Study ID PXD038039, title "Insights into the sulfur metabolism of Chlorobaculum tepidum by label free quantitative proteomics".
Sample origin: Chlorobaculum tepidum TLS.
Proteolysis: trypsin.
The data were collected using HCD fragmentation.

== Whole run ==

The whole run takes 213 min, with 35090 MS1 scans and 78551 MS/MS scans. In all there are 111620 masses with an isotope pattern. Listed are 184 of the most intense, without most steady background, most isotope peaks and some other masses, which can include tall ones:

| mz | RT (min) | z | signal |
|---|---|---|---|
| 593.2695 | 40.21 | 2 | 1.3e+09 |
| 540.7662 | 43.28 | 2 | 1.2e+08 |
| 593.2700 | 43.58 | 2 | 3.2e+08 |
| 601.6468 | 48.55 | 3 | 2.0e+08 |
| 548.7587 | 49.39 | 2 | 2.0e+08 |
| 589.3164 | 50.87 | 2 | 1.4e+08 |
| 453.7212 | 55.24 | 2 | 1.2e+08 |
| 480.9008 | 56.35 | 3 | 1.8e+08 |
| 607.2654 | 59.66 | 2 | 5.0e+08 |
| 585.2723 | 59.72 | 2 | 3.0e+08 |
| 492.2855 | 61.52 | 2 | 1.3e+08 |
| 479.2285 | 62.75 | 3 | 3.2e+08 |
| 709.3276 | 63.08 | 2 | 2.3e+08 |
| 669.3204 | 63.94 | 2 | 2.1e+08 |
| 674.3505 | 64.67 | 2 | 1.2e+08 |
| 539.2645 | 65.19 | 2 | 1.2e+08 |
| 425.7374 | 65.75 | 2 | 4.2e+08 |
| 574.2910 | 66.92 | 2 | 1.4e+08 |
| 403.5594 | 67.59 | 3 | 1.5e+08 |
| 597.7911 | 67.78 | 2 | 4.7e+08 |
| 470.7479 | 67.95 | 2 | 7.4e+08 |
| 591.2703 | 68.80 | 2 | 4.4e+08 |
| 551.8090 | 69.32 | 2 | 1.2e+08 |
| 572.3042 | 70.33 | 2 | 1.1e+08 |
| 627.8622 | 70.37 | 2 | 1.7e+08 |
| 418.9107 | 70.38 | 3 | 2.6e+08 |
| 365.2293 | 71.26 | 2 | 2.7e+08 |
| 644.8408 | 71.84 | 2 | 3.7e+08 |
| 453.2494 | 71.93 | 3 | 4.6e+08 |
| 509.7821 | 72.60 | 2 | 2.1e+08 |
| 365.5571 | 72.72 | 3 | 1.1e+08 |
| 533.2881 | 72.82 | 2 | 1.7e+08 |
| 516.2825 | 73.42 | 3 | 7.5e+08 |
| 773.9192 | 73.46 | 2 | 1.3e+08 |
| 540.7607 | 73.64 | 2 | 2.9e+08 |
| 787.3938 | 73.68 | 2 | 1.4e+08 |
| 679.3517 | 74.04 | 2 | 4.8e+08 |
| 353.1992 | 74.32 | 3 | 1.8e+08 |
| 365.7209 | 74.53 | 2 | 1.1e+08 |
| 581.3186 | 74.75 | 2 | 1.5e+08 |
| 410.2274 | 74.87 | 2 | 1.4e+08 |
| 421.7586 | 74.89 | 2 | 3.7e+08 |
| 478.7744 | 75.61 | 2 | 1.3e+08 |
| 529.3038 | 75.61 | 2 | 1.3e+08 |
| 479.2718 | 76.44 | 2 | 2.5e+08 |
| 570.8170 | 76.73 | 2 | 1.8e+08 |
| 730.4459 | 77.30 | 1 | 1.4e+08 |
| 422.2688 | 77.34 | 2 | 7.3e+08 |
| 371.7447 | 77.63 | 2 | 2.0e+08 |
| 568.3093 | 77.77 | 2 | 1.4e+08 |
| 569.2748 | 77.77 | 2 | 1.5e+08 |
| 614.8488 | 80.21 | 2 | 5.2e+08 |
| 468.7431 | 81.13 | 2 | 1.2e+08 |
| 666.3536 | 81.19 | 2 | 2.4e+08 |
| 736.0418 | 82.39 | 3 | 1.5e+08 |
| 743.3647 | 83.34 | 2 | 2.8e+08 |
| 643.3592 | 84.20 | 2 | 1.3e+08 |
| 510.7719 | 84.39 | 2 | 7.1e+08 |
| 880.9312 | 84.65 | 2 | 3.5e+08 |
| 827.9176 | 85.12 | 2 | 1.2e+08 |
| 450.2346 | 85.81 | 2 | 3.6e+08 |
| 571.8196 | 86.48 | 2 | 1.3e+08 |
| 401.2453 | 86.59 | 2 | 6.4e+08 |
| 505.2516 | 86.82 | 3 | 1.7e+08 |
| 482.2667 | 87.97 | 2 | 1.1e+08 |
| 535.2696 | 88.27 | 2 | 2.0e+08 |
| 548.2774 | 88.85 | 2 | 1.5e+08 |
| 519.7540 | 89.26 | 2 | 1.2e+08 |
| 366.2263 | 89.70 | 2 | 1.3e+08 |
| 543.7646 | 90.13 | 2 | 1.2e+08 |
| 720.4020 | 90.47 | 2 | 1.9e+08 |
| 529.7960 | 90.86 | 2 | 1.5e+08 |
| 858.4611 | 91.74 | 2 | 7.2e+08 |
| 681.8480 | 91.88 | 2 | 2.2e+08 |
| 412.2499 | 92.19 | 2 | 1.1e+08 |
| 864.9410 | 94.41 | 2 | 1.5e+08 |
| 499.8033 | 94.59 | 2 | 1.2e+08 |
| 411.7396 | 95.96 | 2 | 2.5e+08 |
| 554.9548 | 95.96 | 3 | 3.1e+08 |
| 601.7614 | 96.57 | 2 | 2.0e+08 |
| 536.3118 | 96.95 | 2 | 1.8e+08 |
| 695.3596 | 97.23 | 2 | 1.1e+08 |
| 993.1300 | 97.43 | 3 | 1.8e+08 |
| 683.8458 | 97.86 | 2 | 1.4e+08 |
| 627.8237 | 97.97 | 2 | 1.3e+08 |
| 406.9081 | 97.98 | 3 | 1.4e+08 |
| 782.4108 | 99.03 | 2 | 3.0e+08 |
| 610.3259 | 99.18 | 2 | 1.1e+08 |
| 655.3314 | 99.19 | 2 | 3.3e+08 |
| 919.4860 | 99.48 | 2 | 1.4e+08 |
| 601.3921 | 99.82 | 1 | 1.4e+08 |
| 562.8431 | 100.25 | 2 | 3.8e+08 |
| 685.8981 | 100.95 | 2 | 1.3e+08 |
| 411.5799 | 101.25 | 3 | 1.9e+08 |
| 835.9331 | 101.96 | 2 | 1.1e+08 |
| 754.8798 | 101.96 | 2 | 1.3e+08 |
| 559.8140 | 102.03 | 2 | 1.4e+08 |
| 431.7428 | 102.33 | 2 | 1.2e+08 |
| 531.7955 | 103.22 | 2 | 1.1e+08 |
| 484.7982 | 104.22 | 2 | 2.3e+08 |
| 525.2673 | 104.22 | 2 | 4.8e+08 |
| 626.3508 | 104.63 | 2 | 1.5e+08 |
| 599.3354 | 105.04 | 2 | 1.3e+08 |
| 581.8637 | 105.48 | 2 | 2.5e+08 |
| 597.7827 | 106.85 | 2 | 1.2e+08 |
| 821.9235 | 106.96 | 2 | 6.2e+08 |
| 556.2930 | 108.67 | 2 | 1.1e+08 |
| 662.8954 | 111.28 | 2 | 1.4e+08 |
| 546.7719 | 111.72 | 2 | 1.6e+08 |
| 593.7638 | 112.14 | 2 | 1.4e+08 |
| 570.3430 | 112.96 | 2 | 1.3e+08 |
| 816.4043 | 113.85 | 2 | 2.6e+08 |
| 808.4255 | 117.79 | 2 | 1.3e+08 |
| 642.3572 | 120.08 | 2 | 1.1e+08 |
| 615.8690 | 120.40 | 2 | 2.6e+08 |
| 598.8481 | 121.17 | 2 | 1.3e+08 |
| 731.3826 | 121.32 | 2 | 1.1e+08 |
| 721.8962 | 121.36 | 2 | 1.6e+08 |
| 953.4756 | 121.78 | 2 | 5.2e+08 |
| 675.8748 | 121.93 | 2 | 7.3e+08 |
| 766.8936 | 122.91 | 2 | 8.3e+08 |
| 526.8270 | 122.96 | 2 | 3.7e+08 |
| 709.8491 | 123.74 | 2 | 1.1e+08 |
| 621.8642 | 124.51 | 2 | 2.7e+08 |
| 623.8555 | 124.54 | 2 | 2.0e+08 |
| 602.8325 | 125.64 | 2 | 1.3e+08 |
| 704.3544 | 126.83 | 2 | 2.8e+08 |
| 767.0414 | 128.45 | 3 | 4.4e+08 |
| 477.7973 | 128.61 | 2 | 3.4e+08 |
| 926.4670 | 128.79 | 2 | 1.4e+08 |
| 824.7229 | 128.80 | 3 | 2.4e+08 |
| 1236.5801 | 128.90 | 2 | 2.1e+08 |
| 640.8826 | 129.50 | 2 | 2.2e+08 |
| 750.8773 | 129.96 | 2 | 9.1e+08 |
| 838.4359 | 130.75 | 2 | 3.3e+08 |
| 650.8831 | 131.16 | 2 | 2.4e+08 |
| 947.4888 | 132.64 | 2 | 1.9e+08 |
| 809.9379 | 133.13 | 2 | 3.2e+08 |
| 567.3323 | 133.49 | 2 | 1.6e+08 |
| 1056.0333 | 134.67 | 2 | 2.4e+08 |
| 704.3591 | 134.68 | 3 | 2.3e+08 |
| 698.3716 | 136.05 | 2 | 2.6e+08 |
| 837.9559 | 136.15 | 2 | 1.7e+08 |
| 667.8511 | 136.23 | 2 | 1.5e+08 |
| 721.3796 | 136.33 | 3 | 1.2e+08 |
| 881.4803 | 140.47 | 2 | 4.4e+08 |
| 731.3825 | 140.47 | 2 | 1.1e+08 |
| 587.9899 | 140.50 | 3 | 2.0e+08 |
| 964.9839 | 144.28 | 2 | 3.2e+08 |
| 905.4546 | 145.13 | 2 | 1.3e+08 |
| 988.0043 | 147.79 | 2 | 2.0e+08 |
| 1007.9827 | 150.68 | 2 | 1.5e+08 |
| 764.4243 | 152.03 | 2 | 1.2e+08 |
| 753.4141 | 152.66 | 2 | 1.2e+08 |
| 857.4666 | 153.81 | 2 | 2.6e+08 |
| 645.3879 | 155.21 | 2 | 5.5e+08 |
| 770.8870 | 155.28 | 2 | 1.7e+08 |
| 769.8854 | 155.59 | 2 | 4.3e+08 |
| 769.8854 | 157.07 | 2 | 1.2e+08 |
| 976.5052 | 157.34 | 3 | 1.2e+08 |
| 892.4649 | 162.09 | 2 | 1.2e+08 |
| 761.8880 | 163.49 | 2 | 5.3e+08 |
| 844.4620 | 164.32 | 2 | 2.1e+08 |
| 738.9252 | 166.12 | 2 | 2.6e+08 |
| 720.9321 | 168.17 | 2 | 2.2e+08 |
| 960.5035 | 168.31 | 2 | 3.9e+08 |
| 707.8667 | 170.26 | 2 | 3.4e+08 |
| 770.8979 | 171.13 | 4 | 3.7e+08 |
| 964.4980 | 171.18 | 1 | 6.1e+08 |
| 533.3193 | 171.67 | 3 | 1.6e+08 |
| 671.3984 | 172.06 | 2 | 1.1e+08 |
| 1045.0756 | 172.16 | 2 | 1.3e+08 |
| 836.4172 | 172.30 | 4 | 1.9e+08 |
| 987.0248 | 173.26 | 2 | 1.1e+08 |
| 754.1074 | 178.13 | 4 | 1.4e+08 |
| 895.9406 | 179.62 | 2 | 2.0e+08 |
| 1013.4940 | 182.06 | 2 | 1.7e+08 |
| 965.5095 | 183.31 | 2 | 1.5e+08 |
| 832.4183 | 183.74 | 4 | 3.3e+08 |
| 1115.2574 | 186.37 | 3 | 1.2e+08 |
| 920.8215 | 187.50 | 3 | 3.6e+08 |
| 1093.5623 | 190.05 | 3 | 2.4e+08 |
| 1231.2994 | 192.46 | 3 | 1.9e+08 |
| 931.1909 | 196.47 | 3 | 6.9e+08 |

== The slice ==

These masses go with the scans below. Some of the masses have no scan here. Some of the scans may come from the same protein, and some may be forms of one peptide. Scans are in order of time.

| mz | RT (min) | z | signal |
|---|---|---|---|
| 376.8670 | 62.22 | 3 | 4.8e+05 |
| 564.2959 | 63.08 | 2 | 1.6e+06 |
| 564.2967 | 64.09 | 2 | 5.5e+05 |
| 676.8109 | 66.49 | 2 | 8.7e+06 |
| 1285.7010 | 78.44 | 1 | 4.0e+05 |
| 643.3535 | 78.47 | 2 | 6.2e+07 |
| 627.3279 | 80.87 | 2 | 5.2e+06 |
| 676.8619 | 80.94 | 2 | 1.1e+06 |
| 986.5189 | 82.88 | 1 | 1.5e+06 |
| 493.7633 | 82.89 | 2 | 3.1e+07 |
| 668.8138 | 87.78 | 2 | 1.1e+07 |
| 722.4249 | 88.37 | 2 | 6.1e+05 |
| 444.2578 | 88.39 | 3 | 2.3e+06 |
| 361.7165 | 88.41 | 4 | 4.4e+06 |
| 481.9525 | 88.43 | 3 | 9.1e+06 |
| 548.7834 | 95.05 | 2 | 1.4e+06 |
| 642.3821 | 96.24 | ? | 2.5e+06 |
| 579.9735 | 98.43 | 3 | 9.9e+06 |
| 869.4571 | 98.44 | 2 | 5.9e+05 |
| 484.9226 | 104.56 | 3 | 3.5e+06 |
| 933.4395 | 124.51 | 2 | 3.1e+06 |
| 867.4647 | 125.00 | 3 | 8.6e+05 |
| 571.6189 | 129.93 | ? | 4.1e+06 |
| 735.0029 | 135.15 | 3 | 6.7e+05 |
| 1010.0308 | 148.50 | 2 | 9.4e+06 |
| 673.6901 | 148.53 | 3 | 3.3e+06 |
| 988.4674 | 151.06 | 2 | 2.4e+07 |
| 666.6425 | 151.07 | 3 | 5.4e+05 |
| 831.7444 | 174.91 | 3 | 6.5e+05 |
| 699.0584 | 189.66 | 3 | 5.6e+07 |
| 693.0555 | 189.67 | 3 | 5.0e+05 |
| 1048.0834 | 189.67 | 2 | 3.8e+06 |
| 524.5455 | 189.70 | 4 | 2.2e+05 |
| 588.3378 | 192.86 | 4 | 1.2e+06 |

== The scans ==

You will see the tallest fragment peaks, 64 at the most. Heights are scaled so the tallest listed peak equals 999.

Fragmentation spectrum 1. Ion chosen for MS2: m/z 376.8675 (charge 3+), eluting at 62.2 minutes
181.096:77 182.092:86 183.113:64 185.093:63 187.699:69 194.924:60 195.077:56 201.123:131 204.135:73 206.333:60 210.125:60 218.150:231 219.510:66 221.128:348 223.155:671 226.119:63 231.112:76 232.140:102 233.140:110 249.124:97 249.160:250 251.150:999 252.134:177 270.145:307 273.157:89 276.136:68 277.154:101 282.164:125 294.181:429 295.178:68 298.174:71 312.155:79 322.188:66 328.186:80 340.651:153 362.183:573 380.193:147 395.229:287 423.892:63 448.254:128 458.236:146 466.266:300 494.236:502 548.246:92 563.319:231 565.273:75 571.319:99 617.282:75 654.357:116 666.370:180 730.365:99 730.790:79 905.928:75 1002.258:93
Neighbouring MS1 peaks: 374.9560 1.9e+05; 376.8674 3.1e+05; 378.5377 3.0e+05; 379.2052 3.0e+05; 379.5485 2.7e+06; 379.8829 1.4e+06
Sequences that fit:
  HLENAPATFK selected as M+1 (0.99)
Peaks accounted for:
| m/z | ion |
|---|---|
| 251.150 | b2 |
| 223.155 | a2 |
| 362.183 | b3-H2O |
| 494.236 | b4 |
| 294.181 | y2 |
| 221.128 | int(TF-CO) |
| 270.145 | int(PAT) |
| 466.266 | y4 |
| 395.229 | y3 |
| 563.319 | y5 |
| 252.134 | int(PAT-H2O) |
| 380.193 | b3 |
| 448.254 | y4-H2O |
| 282.164 | y5++ |
| 233.140 | b2-H2O |
| 277.154 | y2-NH3 |
| 249.124 | int(TF) |
| 548.246 | b5-NH3 |
| 273.157 | y5-H2O++ |
| 231.112 | int(TF-H2O) |
| 565.273 | b5 |

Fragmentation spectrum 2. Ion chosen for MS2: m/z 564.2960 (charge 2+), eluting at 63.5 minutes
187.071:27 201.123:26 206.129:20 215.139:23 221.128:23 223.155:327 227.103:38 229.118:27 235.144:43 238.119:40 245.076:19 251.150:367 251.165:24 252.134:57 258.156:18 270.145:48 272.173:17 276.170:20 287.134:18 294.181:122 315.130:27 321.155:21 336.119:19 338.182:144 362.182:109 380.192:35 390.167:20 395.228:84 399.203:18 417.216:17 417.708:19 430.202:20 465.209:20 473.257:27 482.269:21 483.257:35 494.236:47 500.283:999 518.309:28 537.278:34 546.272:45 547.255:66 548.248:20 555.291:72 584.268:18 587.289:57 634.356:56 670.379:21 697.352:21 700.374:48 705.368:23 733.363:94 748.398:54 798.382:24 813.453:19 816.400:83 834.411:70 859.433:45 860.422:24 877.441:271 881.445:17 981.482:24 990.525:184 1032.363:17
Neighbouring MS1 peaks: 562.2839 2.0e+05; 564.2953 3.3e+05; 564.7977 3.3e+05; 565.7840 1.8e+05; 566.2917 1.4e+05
Sequences that fit:
  HLENAPATFK (0.99)
Peaks accounted for:
| m/z | ion |
|---|---|
| 251.150 | b2 |
| 223.155 | a2 |
| 877.441 | y8 |
| 990.525 | y9 |
| 294.181 | y2 |
| 362.182 | b3-H2O |
| 733.363 | b7 |
| 395.228 | y3 |
| 816.400 | b8-H2O |
| 555.291 | parent-H2O++ |
| 834.411 | b8 |
| 252.134 | int(PAT-H2O) |
| 634.356 | y6 |
| 748.398 | y7 |
| 270.145 | int(PAT) |
| 494.236 | b4 |
| 859.433 | y8-H2O |
| 380.192 | b3 |
| 315.130 | int(ENA) |
| 981.482 | b9 |
| 860.422 | y8-NH3 |
| 705.368 | a7 |
| 548.248 | b5-NH3 |
| 276.170 | y2-H2O |
| 417.708 | b8++ |
| 417.216 | int(PATF) |

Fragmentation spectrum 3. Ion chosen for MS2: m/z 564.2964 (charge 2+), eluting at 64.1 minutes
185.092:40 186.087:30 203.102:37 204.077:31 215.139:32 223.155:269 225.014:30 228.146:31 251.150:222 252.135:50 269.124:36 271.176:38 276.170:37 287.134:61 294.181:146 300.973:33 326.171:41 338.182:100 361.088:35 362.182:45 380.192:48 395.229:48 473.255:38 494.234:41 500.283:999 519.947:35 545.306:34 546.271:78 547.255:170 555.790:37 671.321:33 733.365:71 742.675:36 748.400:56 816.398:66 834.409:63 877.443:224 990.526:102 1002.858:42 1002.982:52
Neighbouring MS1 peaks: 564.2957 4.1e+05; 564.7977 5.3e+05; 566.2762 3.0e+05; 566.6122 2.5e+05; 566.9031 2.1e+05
Same precursor as scan 2. Recurring here: that scan's b4, b7, b8, y2, y3, y7, y8 and y9.
Sequences that fit:
  HLENAPATFK (0.99)
Peaks accounted for:
| m/z | ion |
|---|---|
| 223.155 | a2 |
| 877.443 | y8 |
| 251.150 | b2 |
| 294.181 | y2 |
| 990.526 | y9 |
| 733.365 | b7 |
| 816.398 | b8-H2O |
| 834.409 | b8 |
| 748.400 | y7 |
| 380.192 | b3 |
| 395.229 | y3 |
| 362.182 | b3-H2O |
| 494.234 | b4 |
| 276.170 | y2-H2O |
| 545.306 | y5-H2O |
| 186.087 | int(NA) |

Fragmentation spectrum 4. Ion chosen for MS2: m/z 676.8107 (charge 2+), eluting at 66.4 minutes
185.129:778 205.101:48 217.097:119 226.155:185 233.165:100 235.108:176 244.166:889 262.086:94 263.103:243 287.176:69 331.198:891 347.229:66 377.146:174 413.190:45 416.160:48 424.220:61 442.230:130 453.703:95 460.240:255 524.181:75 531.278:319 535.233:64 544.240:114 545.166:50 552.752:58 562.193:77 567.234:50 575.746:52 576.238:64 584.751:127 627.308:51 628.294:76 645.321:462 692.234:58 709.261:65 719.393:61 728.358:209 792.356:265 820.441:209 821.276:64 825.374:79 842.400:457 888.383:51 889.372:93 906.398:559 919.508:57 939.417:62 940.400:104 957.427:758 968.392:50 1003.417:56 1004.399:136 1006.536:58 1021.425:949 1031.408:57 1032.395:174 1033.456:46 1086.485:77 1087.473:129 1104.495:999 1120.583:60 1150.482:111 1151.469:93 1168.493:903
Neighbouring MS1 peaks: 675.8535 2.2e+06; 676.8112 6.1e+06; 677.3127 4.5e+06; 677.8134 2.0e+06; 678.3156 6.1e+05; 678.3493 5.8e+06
Sequences that fit:
  AIFDNM[Oxidation]NAESPK (0.99)
Peaks accounted for:
| m/z | ion |
|---|---|
| 1104.495 | y10-CH4SO |
| 1021.425 | y9 |
| 1168.493 | y10 |
| 331.198 | y3 |
| 244.166 | y2 |
| 185.129 | b2 |
| 957.427 | y9-CH4SO |
| 906.398 | y8 |
| 645.321 | y6 |
| 842.400 | y8-CH4SO |
| 531.278 | y5 |
| 792.356 | y7 |
| 460.240 | y4 |
| 263.103 | int(FD) |
| 728.358 | y7-CH4SO |
| 226.155 | y2-H2O |
| 235.108 | int(FD-CO) |
| 377.146 | int(FDN) |
| 442.230 | y4-H2O |
| 584.751 | y10++ |
| 544.240 | b5-NH3 |
| 1150.482 | y10-H2O |
| 453.703 | y8++ |
| 262.086 | int(NM[Oxidation]) |
| 1151.469 | y10-NH3 |
| 889.372 | y8-NH3 |
| 628.294 | y6-NH3 |
| 524.181 | int(FDNM[Oxidation]) |
| 576.238 | y10-NH3++ |
| 552.752 | y10-CH4SO++ |
| 1003.417 | y9-H2O |
| 575.746 | y10-H2O++ |
| 627.308 | y6-H2O |
| 888.383 | y8-H2O |

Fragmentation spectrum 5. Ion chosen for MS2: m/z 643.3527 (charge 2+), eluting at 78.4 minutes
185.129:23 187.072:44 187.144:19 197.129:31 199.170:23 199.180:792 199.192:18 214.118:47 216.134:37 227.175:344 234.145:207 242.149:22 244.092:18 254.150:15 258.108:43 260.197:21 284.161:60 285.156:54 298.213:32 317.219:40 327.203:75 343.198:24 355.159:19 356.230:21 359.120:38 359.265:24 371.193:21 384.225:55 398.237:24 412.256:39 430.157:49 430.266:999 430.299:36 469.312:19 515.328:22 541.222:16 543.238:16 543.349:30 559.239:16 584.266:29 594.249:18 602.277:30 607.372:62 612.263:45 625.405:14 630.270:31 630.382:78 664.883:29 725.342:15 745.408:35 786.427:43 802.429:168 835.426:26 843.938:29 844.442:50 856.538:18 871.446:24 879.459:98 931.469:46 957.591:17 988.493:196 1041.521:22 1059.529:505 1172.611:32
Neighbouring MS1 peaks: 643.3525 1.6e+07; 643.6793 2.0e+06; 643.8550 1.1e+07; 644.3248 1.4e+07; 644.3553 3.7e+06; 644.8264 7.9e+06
Sequences that fit:
  IIAGEGDSIPVSK (0.99)
Peaks accounted for:
| m/z | ion |
|---|---|
| 430.266 | y4 |
| 199.180 | a2 |
| 1059.529 | y11 |
| 227.175 | b2 |
| 234.145 | y2 |
| 988.493 | y10 |
| 802.429 | y8 |
| 630.382 | y6 |
| 284.161 | int(PVS) |
| 931.469 | y9 |
| 187.072 | int(GE) |
| 258.108 | int(AGE) |
| 412.256 | y4-H2O |
| 359.120 | int(GEGD) |
| 216.134 | y2-H2O |
| 745.408 | y7 |
| 1172.611 | y12 |
| 298.213 | b3 |
| 197.129 | int(PV) |
| 543.349 | y5 |
| 185.129 | int(IA) |
| 242.149 | int(IAG) |
| 1041.521 | y11-H2O |
| 371.193 | int(IAGE) |
| 244.092 | int(GEG) |
| 725.342 | b8-H2O |

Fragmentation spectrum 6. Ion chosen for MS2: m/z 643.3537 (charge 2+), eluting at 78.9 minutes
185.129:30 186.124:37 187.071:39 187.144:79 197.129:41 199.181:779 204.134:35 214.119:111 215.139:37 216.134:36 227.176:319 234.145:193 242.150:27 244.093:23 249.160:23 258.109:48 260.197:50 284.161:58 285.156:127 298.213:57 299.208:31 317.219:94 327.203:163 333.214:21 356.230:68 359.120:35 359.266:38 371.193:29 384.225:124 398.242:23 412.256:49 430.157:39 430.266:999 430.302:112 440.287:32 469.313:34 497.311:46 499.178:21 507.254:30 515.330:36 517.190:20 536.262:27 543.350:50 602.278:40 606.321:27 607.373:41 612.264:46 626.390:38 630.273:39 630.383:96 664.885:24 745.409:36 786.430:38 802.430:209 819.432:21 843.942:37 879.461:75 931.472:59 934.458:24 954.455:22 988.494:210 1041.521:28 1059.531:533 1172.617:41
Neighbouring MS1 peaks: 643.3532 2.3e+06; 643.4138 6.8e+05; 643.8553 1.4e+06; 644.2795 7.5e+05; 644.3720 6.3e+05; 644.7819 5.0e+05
The same precursor as scan 5. Shared peaks include that scan's y5, y6, y7, y8, y9, y10, y11 and y12.
Sequences that fit:
  IIAGEGDSIPVSK (0.99)
Peaks accounted for:
| m/z | ion |
|---|---|
| 430.266 | y4 |
| 199.181 | a2 |
| 1059.531 | y11 |
| 227.176 | b2 |
| 988.494 | y10 |
| 802.430 | y8 |
| 234.145 | y2 |
| 630.383 | y6 |
| 931.472 | y9 |
| 284.161 | int(PVS) |
| 298.213 | b3 |
| 543.350 | y5 |
| 412.256 | y4-H2O |
| 258.109 | int(AGE) |
| 197.129 | int(PV) |
| 1172.617 | y12 |
| 187.071 | int(GE) |
| 216.134 | y2-H2O |
| 745.409 | y7 |
| 359.120 | int(GEGD) |
| 185.129 | int(IA) |
| 371.193 | int(IAGE) |
| 1041.521 | y11-H2O |
| 242.150 | int(IAG) |
| 244.093 | int(GEG) |
| 333.214 | y3 |

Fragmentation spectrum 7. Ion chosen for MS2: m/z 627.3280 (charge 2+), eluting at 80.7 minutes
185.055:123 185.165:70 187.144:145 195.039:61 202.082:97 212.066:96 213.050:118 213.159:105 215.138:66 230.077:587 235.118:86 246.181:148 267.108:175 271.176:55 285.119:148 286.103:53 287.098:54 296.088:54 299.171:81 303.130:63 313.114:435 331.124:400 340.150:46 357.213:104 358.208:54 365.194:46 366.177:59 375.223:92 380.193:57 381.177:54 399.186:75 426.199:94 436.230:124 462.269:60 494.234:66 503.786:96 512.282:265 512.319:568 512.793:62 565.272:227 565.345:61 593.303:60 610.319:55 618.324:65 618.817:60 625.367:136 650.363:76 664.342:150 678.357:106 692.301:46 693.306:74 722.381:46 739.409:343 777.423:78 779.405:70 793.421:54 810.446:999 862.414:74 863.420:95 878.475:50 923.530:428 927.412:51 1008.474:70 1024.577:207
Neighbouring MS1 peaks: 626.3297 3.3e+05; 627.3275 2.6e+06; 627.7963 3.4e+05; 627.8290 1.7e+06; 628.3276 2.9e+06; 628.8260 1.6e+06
Sequences that fit:
  DNTLANLHEVK (0.99)
Peaks accounted for:
| m/z | ion |
|---|---|
| 810.446 | y7 |
| 230.077 | b2 |
| 313.114 | b3-H2O |
| 923.530 | y8 |
| 331.124 | b3 |
| 739.409 | y6 |
| 512.282 | y4 |
| 1024.577 | y9 |
| 267.108 | int(HE) |
| 246.181 | y2 |
| 187.144 | int(TL-CO) |
| 625.367 | y5 |
| 436.230 | int(ANLH) |
| 213.050 | b2-NH3 |
| 357.213 | y3-H2O |
| 202.082 | a2 |
| 212.066 | b2-H2O |
| 503.786 | y9-H2O++ |
| 426.199 | b4-H2O |
| 375.223 | y3 |
| 299.171 | int(LAN) |
| 1008.474 | b9 |
| 494.234 | int(NLHE) |
| 215.138 | int(TL) |
| 618.324 | parent-H2O++ |
| 303.130 | a3 |
| 512.793 | y9++ |
| 618.817 | parent-NH3++ |
| 462.269 | y8++ |
| 366.177 | int(HEV) |
| 380.193 | int(LHE) |
| 793.421 | y7-NH3 |
| 365.194 | int(NLH) |
| 722.381 | y6-NH3 |

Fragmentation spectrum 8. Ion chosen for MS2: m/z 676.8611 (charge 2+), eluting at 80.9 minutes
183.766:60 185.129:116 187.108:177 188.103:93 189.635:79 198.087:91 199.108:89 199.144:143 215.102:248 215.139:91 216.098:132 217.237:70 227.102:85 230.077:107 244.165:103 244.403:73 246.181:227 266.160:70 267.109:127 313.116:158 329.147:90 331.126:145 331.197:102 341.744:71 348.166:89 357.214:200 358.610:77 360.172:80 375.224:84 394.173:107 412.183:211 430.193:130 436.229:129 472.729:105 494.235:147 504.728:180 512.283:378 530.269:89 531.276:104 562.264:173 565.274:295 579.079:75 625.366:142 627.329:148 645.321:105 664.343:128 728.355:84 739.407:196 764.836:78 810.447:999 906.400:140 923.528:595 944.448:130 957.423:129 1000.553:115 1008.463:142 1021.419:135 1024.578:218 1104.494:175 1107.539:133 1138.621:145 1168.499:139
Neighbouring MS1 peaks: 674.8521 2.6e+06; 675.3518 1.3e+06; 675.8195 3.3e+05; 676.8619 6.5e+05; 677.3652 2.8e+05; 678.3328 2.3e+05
Against scan 7, the neutral mass is about 99.07 Da heavier. Shared peaks include scan 7's y2, y3, y4, y5, y6, y7, y8 and y9. Shifted by that mass: scan 7's b2 to 329.147 (b3 here), b3 to 430.193 (b4 here), b9 to 1107.539 (b10 here).
Sequences that fit:
  VDNTLANLHEVK (0.99)
Peaks accounted for:
| m/z | ion |
|---|---|
| 810.447 | y7 |
| 923.528 | y8 |
| 512.283 | y4 |
| 215.102 | b2 |
| 246.181 | y2 |
| 1024.578 | y9 |
| 412.183 | b4-H2O |
| 357.214 | y3-H2O |
| 739.407 | y6 |
| 187.108 | a2 |
| 313.116 | int(DNT-H2O) |
| 627.329 | y11++ |
| 494.235 | int(NLHE) |
| 1138.621 | y10 |
| 331.126 | int(DNT) |
| 625.366 | y5 |
| 1107.539 | b10 |
| 216.098 | int(NT) |
| 430.193 | b4 |
| 436.229 | int(ANLH) |
| 267.109 | int(HE) |
| 185.129 | int(LA) |
| 230.077 | int(DN) |
| 188.103 | int(NT-CO) |
| 215.139 | int(TL) |
| 198.087 | int(NT-H2O) |
| 329.147 | b3 |
| 728.355 | b7 |
| 375.224 | y3 |

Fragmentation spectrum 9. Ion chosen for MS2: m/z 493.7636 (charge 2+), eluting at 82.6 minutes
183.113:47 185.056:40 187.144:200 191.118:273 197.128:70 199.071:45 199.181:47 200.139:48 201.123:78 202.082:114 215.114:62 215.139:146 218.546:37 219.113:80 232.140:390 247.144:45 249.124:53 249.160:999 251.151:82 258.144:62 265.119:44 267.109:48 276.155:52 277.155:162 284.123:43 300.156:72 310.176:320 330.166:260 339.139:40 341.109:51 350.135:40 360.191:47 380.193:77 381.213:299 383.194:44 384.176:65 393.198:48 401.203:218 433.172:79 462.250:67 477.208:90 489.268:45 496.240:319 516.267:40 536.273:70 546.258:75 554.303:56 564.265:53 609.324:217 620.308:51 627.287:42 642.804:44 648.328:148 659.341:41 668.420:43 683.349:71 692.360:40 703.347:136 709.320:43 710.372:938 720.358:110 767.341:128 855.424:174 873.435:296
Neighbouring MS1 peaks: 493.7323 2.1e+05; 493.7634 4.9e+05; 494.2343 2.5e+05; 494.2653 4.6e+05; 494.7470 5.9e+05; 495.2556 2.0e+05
Sequences that fit:
  LYTIDAYK (0.99)
Peaks accounted for:
| m/z | ion |
|---|---|
| 249.160 | a2 |
| 710.372 | y6 |
| 310.176 | y2 |
| 496.240 | y4 |
| 381.213 | y3 |
| 873.435 | y7 |
| 330.166 | int(TID) |
| 401.203 | int(TIDA) |
| 609.324 | y5 |
| 187.144 | int(TI-CO) |
| 855.424 | y7-H2O |
| 277.155 | b2 |
| 215.139 | int(TI) |
| 300.156 | int(IDA) |
| 197.128 | int(TI-H2O) |
| 360.191 | b3-H2O |
| 265.119 | int(YT) |
| 659.341 | b6-H2O |
| 350.135 | int(DAY) |
| 692.360 | y6-H2O |

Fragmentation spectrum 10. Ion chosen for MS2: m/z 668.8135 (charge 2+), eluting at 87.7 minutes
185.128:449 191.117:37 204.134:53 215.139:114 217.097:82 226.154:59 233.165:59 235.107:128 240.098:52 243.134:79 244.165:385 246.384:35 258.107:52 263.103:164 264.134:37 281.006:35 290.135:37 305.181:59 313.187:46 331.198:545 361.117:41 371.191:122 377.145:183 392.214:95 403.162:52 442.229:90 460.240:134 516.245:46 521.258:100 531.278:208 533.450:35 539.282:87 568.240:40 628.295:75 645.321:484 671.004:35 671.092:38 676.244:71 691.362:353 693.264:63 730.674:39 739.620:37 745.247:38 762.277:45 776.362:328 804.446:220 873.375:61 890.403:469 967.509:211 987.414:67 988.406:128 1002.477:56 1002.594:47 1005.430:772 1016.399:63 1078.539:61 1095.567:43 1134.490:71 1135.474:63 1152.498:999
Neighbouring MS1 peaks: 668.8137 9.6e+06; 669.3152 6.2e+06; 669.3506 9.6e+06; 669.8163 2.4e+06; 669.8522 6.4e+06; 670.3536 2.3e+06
Relative to scan 4, this peptide measures about 15.99 Da lighter. Recurring here: scan 4's b2, y2, y3, y4, y5 and y6. Shifted by that mass: that scan's y7 to 776.362, y8 to 890.403, y9 to 1005.430, y10 to 1152.498.
Sequences that fit:
  AIFDNMNAESPK (0.99)
Peaks accounted for:
| m/z | ion |
|---|---|
| 1152.498 | y10 |
| 1005.430 | y9 |
| 331.198 | y3 |
| 645.321 | y6 |
| 890.403 | y8 |
| 185.128 | b2 |
| 244.165 | y2 |
| 776.362 | y7 |
| 531.278 | y5 |
| 377.145 | int(FDN) |
| 263.103 | int(FD) |
| 460.240 | y4 |
| 235.107 | int(FD-CO) |
| 442.229 | y4-H2O |
| 628.295 | y6-NH3 |
| 1134.490 | y10-H2O |
| 987.414 | y9-H2O |
| 1135.474 | y10-NH3 |
| 873.375 | y8-NH3 |
| 226.154 | y2-H2O |
| 313.187 | y3-H2O |
| 361.117 | int(DNM) |
| 568.240 | y10-NH3++ |
Looks chimeric with: IEQYLGIESTGK, charge 2, m/z 669.35; its peaks: y2 204.134, b2 243.134, y3 305.181, b3 371.191, y4 392.214, y5 521.258, y7 691.362, y8 804.446, y9 967.509, y10 1095.567

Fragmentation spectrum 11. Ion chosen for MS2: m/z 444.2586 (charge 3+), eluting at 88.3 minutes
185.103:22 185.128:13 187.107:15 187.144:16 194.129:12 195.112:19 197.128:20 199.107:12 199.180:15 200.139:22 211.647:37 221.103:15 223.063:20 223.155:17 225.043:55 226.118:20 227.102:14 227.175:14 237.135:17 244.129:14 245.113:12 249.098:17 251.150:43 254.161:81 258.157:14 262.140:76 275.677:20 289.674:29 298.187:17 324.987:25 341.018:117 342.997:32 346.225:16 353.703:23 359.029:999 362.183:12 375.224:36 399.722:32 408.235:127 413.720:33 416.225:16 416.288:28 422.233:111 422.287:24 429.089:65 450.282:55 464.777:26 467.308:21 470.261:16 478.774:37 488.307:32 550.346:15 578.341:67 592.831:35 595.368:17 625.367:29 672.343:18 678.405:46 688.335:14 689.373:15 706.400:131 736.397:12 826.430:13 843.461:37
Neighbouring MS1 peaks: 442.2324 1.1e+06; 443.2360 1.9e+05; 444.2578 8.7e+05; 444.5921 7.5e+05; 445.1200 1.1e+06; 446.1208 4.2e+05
Sequences that fit:
  PRPVQQHLIDK (0.99)
Peaks accounted for:
| m/z | ion |
|---|---|
| 706.400 | b6 |
| 422.233 | b7++ |
| 254.161 | b2 |
| 262.140 | y2 |
| 578.341 | b5 |
| 450.282 | b4 |
| 678.405 | a6 |
| 478.774 | b8++ |
| 843.461 | b7 |
| 375.224 | y3 |
| 592.831 | b10++ |
| 413.720 | b7-NH3++ |
| 488.307 | y4 |
| 289.674 | b5++ |
| 625.367 | y5 |
| 422.287 | a4 |
| 353.703 | b6++ |
| 237.135 | b2-NH3 |
| 470.261 | b8-NH3++ |
| 689.373 | b6-NH3 |
| 550.346 | a5 |
| 244.129 | y2-H2O |
| 826.430 | b7-NH3 |
| 736.397 | y6-NH3 |
| 245.113 | y2-NH3 |

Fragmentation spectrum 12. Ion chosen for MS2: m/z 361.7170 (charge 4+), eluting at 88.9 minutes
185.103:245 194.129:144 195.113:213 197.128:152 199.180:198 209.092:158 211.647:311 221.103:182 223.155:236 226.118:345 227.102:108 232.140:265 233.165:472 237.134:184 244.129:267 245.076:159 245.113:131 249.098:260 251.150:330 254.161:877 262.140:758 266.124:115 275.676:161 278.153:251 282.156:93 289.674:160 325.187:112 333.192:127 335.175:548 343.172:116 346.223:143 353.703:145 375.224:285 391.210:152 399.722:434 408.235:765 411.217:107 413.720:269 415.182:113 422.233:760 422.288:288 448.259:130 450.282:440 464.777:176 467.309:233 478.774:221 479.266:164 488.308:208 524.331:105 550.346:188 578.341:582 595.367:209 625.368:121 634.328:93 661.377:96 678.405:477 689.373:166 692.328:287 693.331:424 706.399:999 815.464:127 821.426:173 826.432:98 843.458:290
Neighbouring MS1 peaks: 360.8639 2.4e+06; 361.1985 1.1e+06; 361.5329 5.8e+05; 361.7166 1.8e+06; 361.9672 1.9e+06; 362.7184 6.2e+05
Compared with scan 11, this peptide measures about 113.08 Da heavier. The two peak together, so the shorter may have broken off the longer in the ion source. The peaks in common include scan 11's y2, y3, y4 and y5. Shifted by that mass, divided by the ion's charge: that scan's b7++ to 478.774 (b8++ here).
Sequences that fit:
  LPRPVQQHLIDK (0.90)
Peaks accounted for:
| m/z | ion |
|---|---|
| 262.140 | y2 |
| 375.224 | y3 |
| 244.129 | y2-H2O |
| 478.774 | b8++ |
| 488.308 | y4 |
| 245.113 | y2-NH3 |
| 625.368 | y5 |

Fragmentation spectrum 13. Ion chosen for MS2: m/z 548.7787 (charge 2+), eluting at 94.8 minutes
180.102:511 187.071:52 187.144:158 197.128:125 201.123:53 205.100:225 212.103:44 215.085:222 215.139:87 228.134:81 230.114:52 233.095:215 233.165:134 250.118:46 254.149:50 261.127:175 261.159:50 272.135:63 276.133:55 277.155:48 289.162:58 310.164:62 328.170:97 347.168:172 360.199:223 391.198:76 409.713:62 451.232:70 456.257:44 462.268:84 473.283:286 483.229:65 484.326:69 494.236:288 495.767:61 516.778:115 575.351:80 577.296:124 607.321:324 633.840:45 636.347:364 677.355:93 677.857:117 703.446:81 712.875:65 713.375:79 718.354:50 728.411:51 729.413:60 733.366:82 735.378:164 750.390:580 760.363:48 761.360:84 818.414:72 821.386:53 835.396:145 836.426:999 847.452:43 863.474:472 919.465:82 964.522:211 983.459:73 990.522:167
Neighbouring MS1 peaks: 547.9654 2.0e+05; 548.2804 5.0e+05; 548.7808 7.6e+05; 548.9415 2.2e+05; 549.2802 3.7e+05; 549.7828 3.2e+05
Sequences that fit:
  LM[Oxidation]TQLFGDR (0.99)
Peaks accounted for:
| m/z | ion |
|---|---|
| 836.426 | y7 |
| 750.390 | b6 |
| 607.321 | y5 |
| 494.236 | y4 |
| 261.127 | b2 |
| 347.168 | y3 |
| 735.378 | y6 |
| 197.128 | b2-CH4SO |
| 516.778 | parent-CH4SO++ |
| 919.465 | y8-CH4SO |
| 733.366 | b6-NH3 |
| 983.459 | y8 |
| 818.414 | y7-H2O |
| 483.229 | y8-H2O++ |
| 272.135 | y2-H2O |
| 409.713 | y7-H2O++ |
| 718.354 | y6-NH3 |
Looks chimeric with: MTLNYLANR, charge 2, m/z 548.28; its peaks: b2 233.095, y2 289.162, y3 360.199, y4 473.283, y5 636.347, y7 863.474, y8 964.522

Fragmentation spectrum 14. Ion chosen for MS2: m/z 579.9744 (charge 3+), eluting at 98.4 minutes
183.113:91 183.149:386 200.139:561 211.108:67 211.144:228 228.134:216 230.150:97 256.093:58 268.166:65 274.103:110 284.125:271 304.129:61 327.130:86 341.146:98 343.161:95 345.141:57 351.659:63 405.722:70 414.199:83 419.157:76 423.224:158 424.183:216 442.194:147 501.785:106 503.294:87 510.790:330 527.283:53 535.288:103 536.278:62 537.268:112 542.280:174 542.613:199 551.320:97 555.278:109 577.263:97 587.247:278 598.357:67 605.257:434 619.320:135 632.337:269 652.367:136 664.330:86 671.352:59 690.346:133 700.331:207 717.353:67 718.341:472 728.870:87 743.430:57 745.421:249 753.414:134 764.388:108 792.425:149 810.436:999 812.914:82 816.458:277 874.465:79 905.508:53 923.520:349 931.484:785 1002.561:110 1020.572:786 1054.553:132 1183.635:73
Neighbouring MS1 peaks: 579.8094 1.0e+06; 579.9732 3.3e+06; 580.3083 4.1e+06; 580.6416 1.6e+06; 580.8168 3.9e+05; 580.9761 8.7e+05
Sequences that fit:
  LPADGTYPLGTTKFEK (0.99)
Peaks accounted for:
| m/z | ion |
|---|---|
| 810.436 | y7 |
| 1020.572 | y9 |
| 718.341 | b7 |
| 605.257 | int(PADGTY) |
| 183.149 | a2 |
| 923.520 | y8 |
| 510.790 | y9++ |
| 284.125 | int(PAD) |
| 211.144 | b2 |
| 700.331 | b7-H2O |
| 542.613 | y15+++ M+1 |
| 542.280 | y15+++ |
| 423.224 | y3 |
| 792.425 | y7-H2O |
| 442.194 | int(PADGT) |
| 652.367 | y5 |
| 753.414 | y6 |
| 690.346 | a7 |
| 537.268 | b6-H2O |
| 1002.561 | y9-H2O |
| 274.103 | int(DGT) |
| 555.278 | b6 |
| 764.388 | y14++ |
| 501.785 | y9-H2O++ |
| 341.146 | int(PADG) |
| 551.320 | y4 |
| 230.150 | int(TK) |
| 728.870 | y13++ |
| 812.914 | y15++ |
| 1183.635 | y10 |
| 405.722 | y7++ |
| 598.357 | int(PLGTTK) |
| 268.166 | int(PLG) |
| 671.352 | y12++ |
| 256.093 | int(DGT-H2O) |
| 345.141 | int(ADGT) |
| 527.283 | a6 |
| 905.508 | y8-H2O |

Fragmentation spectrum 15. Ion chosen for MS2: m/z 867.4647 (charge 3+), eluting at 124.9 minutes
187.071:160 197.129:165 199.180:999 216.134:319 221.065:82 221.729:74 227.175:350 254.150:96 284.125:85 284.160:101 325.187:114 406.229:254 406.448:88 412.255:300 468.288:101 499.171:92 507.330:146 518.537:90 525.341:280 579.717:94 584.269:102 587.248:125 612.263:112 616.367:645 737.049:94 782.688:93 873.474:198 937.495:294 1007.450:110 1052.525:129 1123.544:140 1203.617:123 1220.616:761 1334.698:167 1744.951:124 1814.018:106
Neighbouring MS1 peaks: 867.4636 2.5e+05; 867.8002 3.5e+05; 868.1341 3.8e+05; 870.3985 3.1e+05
Sequences that fit:
  IIAGEGDSIPVSKLPADGTYPLGTTK (0.90)
Peaks accounted for:
| m/z | ion |
|---|---|
| 199.180 | a2 |
| 1220.616 | y12 |
| 616.367 | y6 |
| 227.175 | b2 |
| 216.134 | int(SK) |
| 412.255 | int(PVSK) |
| 937.495 | y9 |
| 525.341 | int(PVSKL) |
| 406.229 | y4 |
| 197.129 | int(PV) |
| 187.071 | int(GE) |
| 1052.525 | y10 |
| 1744.951 | y17 |
| 284.160 | int(PVS) |
| 284.125 | int(PAD) |

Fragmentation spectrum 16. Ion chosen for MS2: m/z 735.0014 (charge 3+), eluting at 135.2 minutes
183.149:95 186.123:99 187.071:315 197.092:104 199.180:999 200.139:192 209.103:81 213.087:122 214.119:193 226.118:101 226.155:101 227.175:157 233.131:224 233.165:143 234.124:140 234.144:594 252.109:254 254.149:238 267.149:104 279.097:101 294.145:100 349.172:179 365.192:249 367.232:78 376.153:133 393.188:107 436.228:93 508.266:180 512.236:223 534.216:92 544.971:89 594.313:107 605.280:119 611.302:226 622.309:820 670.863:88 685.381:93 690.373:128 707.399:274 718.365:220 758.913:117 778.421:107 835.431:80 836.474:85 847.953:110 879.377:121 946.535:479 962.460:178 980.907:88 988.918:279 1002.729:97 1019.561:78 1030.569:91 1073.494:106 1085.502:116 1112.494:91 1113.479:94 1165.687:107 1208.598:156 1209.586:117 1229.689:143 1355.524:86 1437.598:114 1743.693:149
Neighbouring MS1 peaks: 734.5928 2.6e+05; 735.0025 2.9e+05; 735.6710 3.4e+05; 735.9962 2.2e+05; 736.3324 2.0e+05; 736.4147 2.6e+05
Sequences that fit:
  IIGENTDNYAQGFFVYDSK with a sodium ion in place of a proton (+21.982 Da) (unlocalised) (0.40)
Peaks accounted for:
| m/z | ion |
|---|---|
| 199.180 | a2 |
| 234.144 | y2 |
| 988.918 | y17++ |
| 611.302 | y5 |
| 512.236 | y4 |
| 349.172 | y3 |
| 962.460 | y8 |
| 227.175 | b2 |
| 879.377 | b8 |
| 1073.494 | y9-NH3 |
| 1113.479 | b10 |

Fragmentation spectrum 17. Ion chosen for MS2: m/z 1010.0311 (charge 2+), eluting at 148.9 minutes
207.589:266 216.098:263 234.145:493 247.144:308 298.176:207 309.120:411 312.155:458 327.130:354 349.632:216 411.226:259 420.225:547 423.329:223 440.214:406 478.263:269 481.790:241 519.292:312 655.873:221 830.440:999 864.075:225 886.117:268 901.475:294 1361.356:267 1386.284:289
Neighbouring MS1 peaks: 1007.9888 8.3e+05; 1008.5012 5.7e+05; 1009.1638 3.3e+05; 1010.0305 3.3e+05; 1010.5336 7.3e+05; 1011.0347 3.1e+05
Sequences that fit:
  QGGTLLINSAYAPDVVWSK (0.90)
Peaks accounted for:
| m/z | ion |
|---|---|
| 830.440 | y7 |
| 420.225 | y3 |
| 234.145 | y2 |
| 312.155 | int(PDV) |
| 440.214 | b5-NH3 |
| 327.130 | b4-NH3 |
| 519.292 | y4 |
| 901.475 | y8 |
| 216.098 | int(GGT) |
| 411.226 | int(PDVV) |

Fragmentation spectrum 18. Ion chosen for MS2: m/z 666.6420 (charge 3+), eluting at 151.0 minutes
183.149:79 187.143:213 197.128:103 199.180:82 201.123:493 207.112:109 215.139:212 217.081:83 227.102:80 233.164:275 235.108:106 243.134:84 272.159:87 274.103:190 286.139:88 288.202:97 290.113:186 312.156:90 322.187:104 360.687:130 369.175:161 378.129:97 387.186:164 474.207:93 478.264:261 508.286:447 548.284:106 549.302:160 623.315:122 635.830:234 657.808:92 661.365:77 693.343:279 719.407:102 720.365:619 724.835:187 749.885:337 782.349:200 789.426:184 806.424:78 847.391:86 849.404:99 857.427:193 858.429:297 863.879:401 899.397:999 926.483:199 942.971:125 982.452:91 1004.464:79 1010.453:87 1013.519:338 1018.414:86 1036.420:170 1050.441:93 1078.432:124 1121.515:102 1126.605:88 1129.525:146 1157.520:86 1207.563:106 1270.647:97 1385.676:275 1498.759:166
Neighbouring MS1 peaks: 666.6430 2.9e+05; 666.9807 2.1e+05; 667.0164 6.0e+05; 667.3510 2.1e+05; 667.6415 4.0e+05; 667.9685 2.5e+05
Sequences that fit:
  SLAYDETFSIEPDSVFR with a sodium ion in place of a proton (+21.982 Da); the site is not settled (0.90)
Peaks accounted for:
| m/z | ion |
|---|---|
| 899.397 | y15++ |
| 720.365 | y6 |
| 201.123 | b2 |
| 508.286 | y4 |
| 863.879 | y14++ |
| 782.349 | y13++ |
| 724.835 | y12++ |
| 1036.420 | b9 |
| 360.687 | y6++ |
| 623.315 | y5 |
| 322.187 | y2 |
| 849.404 | y7 |
| 272.159 | b3 |
| 1018.414 | b9-H2O |

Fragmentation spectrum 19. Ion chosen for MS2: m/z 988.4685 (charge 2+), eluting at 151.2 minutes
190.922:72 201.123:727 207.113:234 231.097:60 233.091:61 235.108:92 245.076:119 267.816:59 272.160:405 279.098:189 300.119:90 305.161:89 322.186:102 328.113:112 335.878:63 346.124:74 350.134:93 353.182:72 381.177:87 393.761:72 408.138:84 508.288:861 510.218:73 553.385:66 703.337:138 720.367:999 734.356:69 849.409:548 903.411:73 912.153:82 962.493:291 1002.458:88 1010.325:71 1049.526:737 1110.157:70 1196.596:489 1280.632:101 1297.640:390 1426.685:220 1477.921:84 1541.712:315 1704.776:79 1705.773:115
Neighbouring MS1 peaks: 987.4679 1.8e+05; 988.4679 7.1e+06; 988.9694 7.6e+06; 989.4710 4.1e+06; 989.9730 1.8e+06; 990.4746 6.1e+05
Against scan 18, this peptide measures about 21.98 Da lighter. Recurring here: that scan's b2, b3, y2, y4, y6 and y7.
Sequences that fit:
  SLAYDETFSIEPDSVFR (0.99)
Peaks accounted for:
| m/z | ion |
|---|---|
| 720.367 | y6 |
| 508.288 | y4 |
| 1049.526 | y9 |
| 201.123 | b2 |
| 849.409 | y7 |
| 1196.596 | y10 |
| 272.160 | b3 |
| 1297.640 | y11 |
| 1541.712 | y13 |
| 962.493 | y8 |
| 207.113 | int(AY-CO) |
| 1426.685 | y12 |
| 279.098 | int(YD) |
| 703.337 | y6-NH3 |
| 245.076 | int(DE) |
| 1705.773 | y14 M+1 |
| 328.113 | int(DET-H2O) |
| 322.186 | y2 |
| 350.134 | int(AYD) |
| 235.108 | int(AY) |
| 300.119 | int(PDS) |
| 305.161 | y2-NH3 |
| 408.138 | int(YDE) |
| 1704.776 | y14 |
| 346.124 | int(DET) |
| 231.097 | int(ET) |

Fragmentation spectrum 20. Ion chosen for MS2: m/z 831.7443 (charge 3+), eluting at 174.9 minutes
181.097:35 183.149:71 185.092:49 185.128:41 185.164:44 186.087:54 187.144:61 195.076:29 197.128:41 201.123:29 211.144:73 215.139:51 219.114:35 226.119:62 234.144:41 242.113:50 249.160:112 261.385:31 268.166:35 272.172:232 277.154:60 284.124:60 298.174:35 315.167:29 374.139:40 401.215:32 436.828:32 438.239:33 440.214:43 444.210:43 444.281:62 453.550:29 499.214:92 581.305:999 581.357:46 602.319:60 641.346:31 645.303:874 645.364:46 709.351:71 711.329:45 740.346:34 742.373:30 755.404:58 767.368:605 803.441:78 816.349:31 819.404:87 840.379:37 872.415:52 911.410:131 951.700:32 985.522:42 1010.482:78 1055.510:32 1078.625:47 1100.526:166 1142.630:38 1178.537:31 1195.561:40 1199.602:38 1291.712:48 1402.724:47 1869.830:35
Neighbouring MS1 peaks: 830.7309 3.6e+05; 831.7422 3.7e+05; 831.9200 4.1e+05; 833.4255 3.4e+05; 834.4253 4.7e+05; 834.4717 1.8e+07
Sequences that fit:
  PGSAGEPLYLDVVNAVAESYQEGK (0.90)
Peaks accounted for:
| m/z | ion |
|---|---|
| 1100.526 | b11 |
| 911.410 | y8 |
| 499.214 | b6 |
| 1010.482 | y9 |
| 709.351 | b8 |
| 872.415 | b9 |
| 242.113 | b3 |
| 711.329 | y6 |
| 444.210 | y4-NH3 |
| 1195.561 | y11 |
| 1199.602 | b12 |
| 840.379 | y7 |
| 1178.537 | y11-NH3 |
| 315.167 | y3-H2O |

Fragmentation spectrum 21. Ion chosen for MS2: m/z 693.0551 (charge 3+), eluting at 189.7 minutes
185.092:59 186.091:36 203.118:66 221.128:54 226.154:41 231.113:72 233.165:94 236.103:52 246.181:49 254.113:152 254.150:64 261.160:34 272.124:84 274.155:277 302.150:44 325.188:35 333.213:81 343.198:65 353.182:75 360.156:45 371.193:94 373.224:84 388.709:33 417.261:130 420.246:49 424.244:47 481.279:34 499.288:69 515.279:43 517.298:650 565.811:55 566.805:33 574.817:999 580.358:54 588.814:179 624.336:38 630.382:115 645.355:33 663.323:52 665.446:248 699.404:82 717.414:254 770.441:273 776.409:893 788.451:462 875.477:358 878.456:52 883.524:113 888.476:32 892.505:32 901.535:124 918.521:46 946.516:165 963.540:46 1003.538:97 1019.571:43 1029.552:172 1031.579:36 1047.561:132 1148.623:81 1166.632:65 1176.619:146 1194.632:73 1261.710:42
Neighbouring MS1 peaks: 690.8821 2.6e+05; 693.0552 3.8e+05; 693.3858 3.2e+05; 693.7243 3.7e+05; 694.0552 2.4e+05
Sequences that fit:
  LFRPFDVAT[Dehydrated]FIASLPSSVK (0.85)
Peaks accounted for:
| m/z | ion |
|---|---|
| 776.409 | b6 |
| 517.298 | y5 |
| 788.451 | y8 |
| 875.477 | b7 |
| 770.441 | y8-H2O |
| 717.414 | y7 |
| 588.814 | b10++ |
| 1029.552 | b9 |
| 946.516 | b8 |
| 254.113 | int(PSS-H2O) |
| 1176.619 | b10 |
| 417.261 | b3 |
| 901.535 | y9 |
| 630.382 | y6 |
| 883.524 | y9-H2O |
| 371.193 | int(PSSV) |
| 233.165 | a2 |
| 272.124 | int(PSS) |
| 699.404 | y7-H2O |
| 333.213 | y3 |
| 1148.623 | a10 |
| 231.113 | int(T[Dehydrated]F) |
| 499.288 | y5-H2O |
| 203.118 | int(T[Dehydrated]F-CO) |
| 254.150 | int(VAT[Dehydrated]) |
| 185.092 | int(PS) |
| 420.246 | y4 |
| 246.181 | y2 |
| 918.521 | a8 |
| 360.156 | int(PFD) |
| 302.150 | int(AT[Dehydrated]F) |
| 515.279 | b9++ |
| 1031.579 | y10-NH3 |
| 261.160 | b2 |
| 388.709 | b6++ |
| 645.355 | b11++ |

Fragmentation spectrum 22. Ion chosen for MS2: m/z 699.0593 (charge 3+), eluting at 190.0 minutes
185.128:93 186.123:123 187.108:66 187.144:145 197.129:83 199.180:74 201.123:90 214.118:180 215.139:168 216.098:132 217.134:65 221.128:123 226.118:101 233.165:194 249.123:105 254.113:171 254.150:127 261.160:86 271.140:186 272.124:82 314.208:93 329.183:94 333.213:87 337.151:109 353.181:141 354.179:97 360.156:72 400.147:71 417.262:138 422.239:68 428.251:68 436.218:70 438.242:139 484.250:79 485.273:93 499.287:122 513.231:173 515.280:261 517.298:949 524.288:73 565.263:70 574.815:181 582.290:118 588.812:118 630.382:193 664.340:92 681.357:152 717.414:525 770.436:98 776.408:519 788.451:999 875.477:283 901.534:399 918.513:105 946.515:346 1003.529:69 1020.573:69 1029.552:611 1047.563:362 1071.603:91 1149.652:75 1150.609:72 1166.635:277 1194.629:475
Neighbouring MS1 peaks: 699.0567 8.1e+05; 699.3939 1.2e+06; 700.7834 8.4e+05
Compared with scan 21, the neutral mass is about 18.01 Da heavier. Shared peaks include that scan's b7, b8, y3, y5, y6, y7, y8 and y9. Moved by the same mass, divided by the ion's charge: scan 21's b9 to 1047.563, b9++ to 524.288, b10 to 1194.629.
Sequences that fit:
  LFRPFDVATFIASLPSSVK (0.99)
Peaks accounted for:
| m/z | ion |
|---|---|
| 788.451 | y8 |
| 517.298 | y5 |
| 1029.552 | b9-H2O |
| 717.414 | y7 |
| 776.408 | b6 |
| 1194.629 | b10 |
| 901.534 | y9 |
| 1047.563 | b9 |
| 946.515 | b8 |
| 875.477 | b7 |
| 1166.635 | a10 |
| 515.280 | b9-H2O++ |
| 233.165 | a2 |
| 630.382 | y6 |
| 254.113 | int(PSS-H2O) |
| 438.242 | b7++ |
| 417.262 | b3 |
| 221.128 | int(TF-CO) |
| 499.287 | y5-H2O |
| 588.812 | b10-H2O++ |
| 918.513 | a8 |
| 249.123 | int(TF) |
| 770.436 | y8-H2O |
| 185.128 | int(IA) |
| 201.123 | int(SL) |
| 333.213 | y3 |
| 261.160 | b2 |
| 272.124 | int(PSS) |
| 1149.652 | y11 |
| 524.288 | b9++ |
| 360.156 | int(PFD) |
| 187.108 | int(SV) |

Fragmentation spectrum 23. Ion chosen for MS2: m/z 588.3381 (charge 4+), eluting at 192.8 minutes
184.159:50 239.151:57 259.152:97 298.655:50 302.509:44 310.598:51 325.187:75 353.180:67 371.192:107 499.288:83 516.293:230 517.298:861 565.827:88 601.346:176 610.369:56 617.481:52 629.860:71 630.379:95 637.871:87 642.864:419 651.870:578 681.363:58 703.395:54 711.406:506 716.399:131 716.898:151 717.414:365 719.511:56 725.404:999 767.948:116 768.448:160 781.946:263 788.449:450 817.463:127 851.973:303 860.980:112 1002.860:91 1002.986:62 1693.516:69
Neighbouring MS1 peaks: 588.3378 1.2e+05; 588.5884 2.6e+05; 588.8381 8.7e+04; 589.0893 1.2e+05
Relative to scan 22, the neutral mass is about 255.17 Da heavier. Shared peaks include that scan's y5, y6, y7 and y8. Shifted by that mass, divided by the ion's charge: scan 22's b7++ to 565.827 (b9++ here), b9++ to 651.870 (b11++ here).
Sequences that fit:
  VRLFRPFDVATFIASLPSSVK (0.90)
Peaks accounted for:
| m/z | ion |
|---|---|
| 725.404 | b12++ |
| 517.298 | y5 |
| 651.870 | b11++ |
| 788.449 | y8 |
| 642.864 | b11-H2O++ |
| 717.414 | y7 |
| 851.973 | b15-H2O++ |
| 781.946 | b13++ |
| 516.293 | b8++ |
| 601.346 | b10++ |
| 716.898 | b12-H2O++ M+1 |
| 716.399 | b12-H2O++ |
| 817.463 | b14++ |
| 860.980 | b15++ |
| 371.192 | int(PSSV) |
| 259.152 | y5++ |
| 630.379 | y6 |
| 565.827 | b9++ |
| 499.288 | y5-H2O |
| 239.151 | b2-NH3 |

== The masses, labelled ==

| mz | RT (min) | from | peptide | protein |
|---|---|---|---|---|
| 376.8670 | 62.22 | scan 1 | HLENAPATFK selected as M+1 | nifJ |
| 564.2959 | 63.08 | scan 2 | HLENAPATFK | nifJ |
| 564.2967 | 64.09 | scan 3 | HLENAPATFK | nifJ |
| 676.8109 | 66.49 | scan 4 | AIFDNM[Oxidation]NAESPK | nifJ |
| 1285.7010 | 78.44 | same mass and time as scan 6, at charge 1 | IIAGEGDSIPVSK | nifJ |
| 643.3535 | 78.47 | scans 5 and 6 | IIAGEGDSIPVSK | nifJ |
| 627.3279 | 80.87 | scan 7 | DNTLANLHEVK | nifJ |
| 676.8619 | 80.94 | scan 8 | VDNTLANLHEVK | nifJ |
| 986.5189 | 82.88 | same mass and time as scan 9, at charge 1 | LYTIDAYK | nifJ |
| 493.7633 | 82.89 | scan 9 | LYTIDAYK | nifJ |
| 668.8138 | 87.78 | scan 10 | AIFDNMNAESPK | nifJ |
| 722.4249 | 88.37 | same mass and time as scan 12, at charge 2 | LPRPVQQHLIDK | nifJ |
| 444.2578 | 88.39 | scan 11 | PRPVQQHLIDK | nifJ |
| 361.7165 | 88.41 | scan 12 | LPRPVQQHLIDK | nifJ |
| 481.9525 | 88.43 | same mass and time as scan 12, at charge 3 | LPRPVQQHLIDK | nifJ |
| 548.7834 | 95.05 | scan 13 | LM[Oxidation]TQLFGDR | nifJ |
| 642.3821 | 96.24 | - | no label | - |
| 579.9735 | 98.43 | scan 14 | LPADGTYPLGTTKFEK | nifJ |
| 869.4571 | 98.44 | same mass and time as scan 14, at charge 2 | LPADGTYPLGTTKFEK | nifJ |
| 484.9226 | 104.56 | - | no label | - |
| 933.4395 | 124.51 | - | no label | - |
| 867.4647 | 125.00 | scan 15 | IIAGEGDSIPVSKLPADGTYPLGTTK | nifJ |
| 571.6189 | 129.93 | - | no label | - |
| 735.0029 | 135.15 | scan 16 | IIGENTDNYAQGFFVYDSK plus a sodium ion in place of a proton (+21.982 Da), site not determined (only a guess) | nifJ, if the peptide is right |
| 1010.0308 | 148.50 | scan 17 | QGGTLLINSAYAPDVVWSK | nifJ |
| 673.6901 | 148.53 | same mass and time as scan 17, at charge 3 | QGGTLLINSAYAPDVVWSK | nifJ |
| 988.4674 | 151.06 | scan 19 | SLAYDETFSIEPDSVFR | nifJ |
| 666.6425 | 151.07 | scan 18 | SLAYDETFSIEPDSVFR with a sodium ion in place of a proton (+21.982 Da); the site is not settled | nifJ |
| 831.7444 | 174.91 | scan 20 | PGSAGEPLYLDVVNAVAESYQEGK | nifJ |
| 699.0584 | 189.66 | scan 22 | LFRPFDVATFIASLPSSVK | nifJ |
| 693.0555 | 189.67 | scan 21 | LFRPFDVAT[Dehydrated]FIASLPSSVK | nifJ |
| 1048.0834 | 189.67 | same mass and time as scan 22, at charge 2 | LFRPFDVATFIASLPSSVK | nifJ |
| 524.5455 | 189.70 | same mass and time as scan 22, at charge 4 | LFRPFDVATFIASLPSSVK | nifJ |
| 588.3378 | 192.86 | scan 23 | VRLFRPFDVATFIASLPSSVK | nifJ |

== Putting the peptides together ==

- Scans 1, 2, 3, 4, 5, 6, 7, 8, 9, 10, 11, 12, 13, 14, 15, 17, 18, 19, 20, 21, 22 and 23: 16 peptides of Pyruvate flavodoxin/ferrodoxin oxidoreductase (nifJ, Q8KC02). These scans cover residues 302-322, 333-356, 382-393, 408-424, 511-541, 545-552, 610-621, 651-679, 718-727 and 835-843 of its 1185 residues. Scan 16 may belong here too.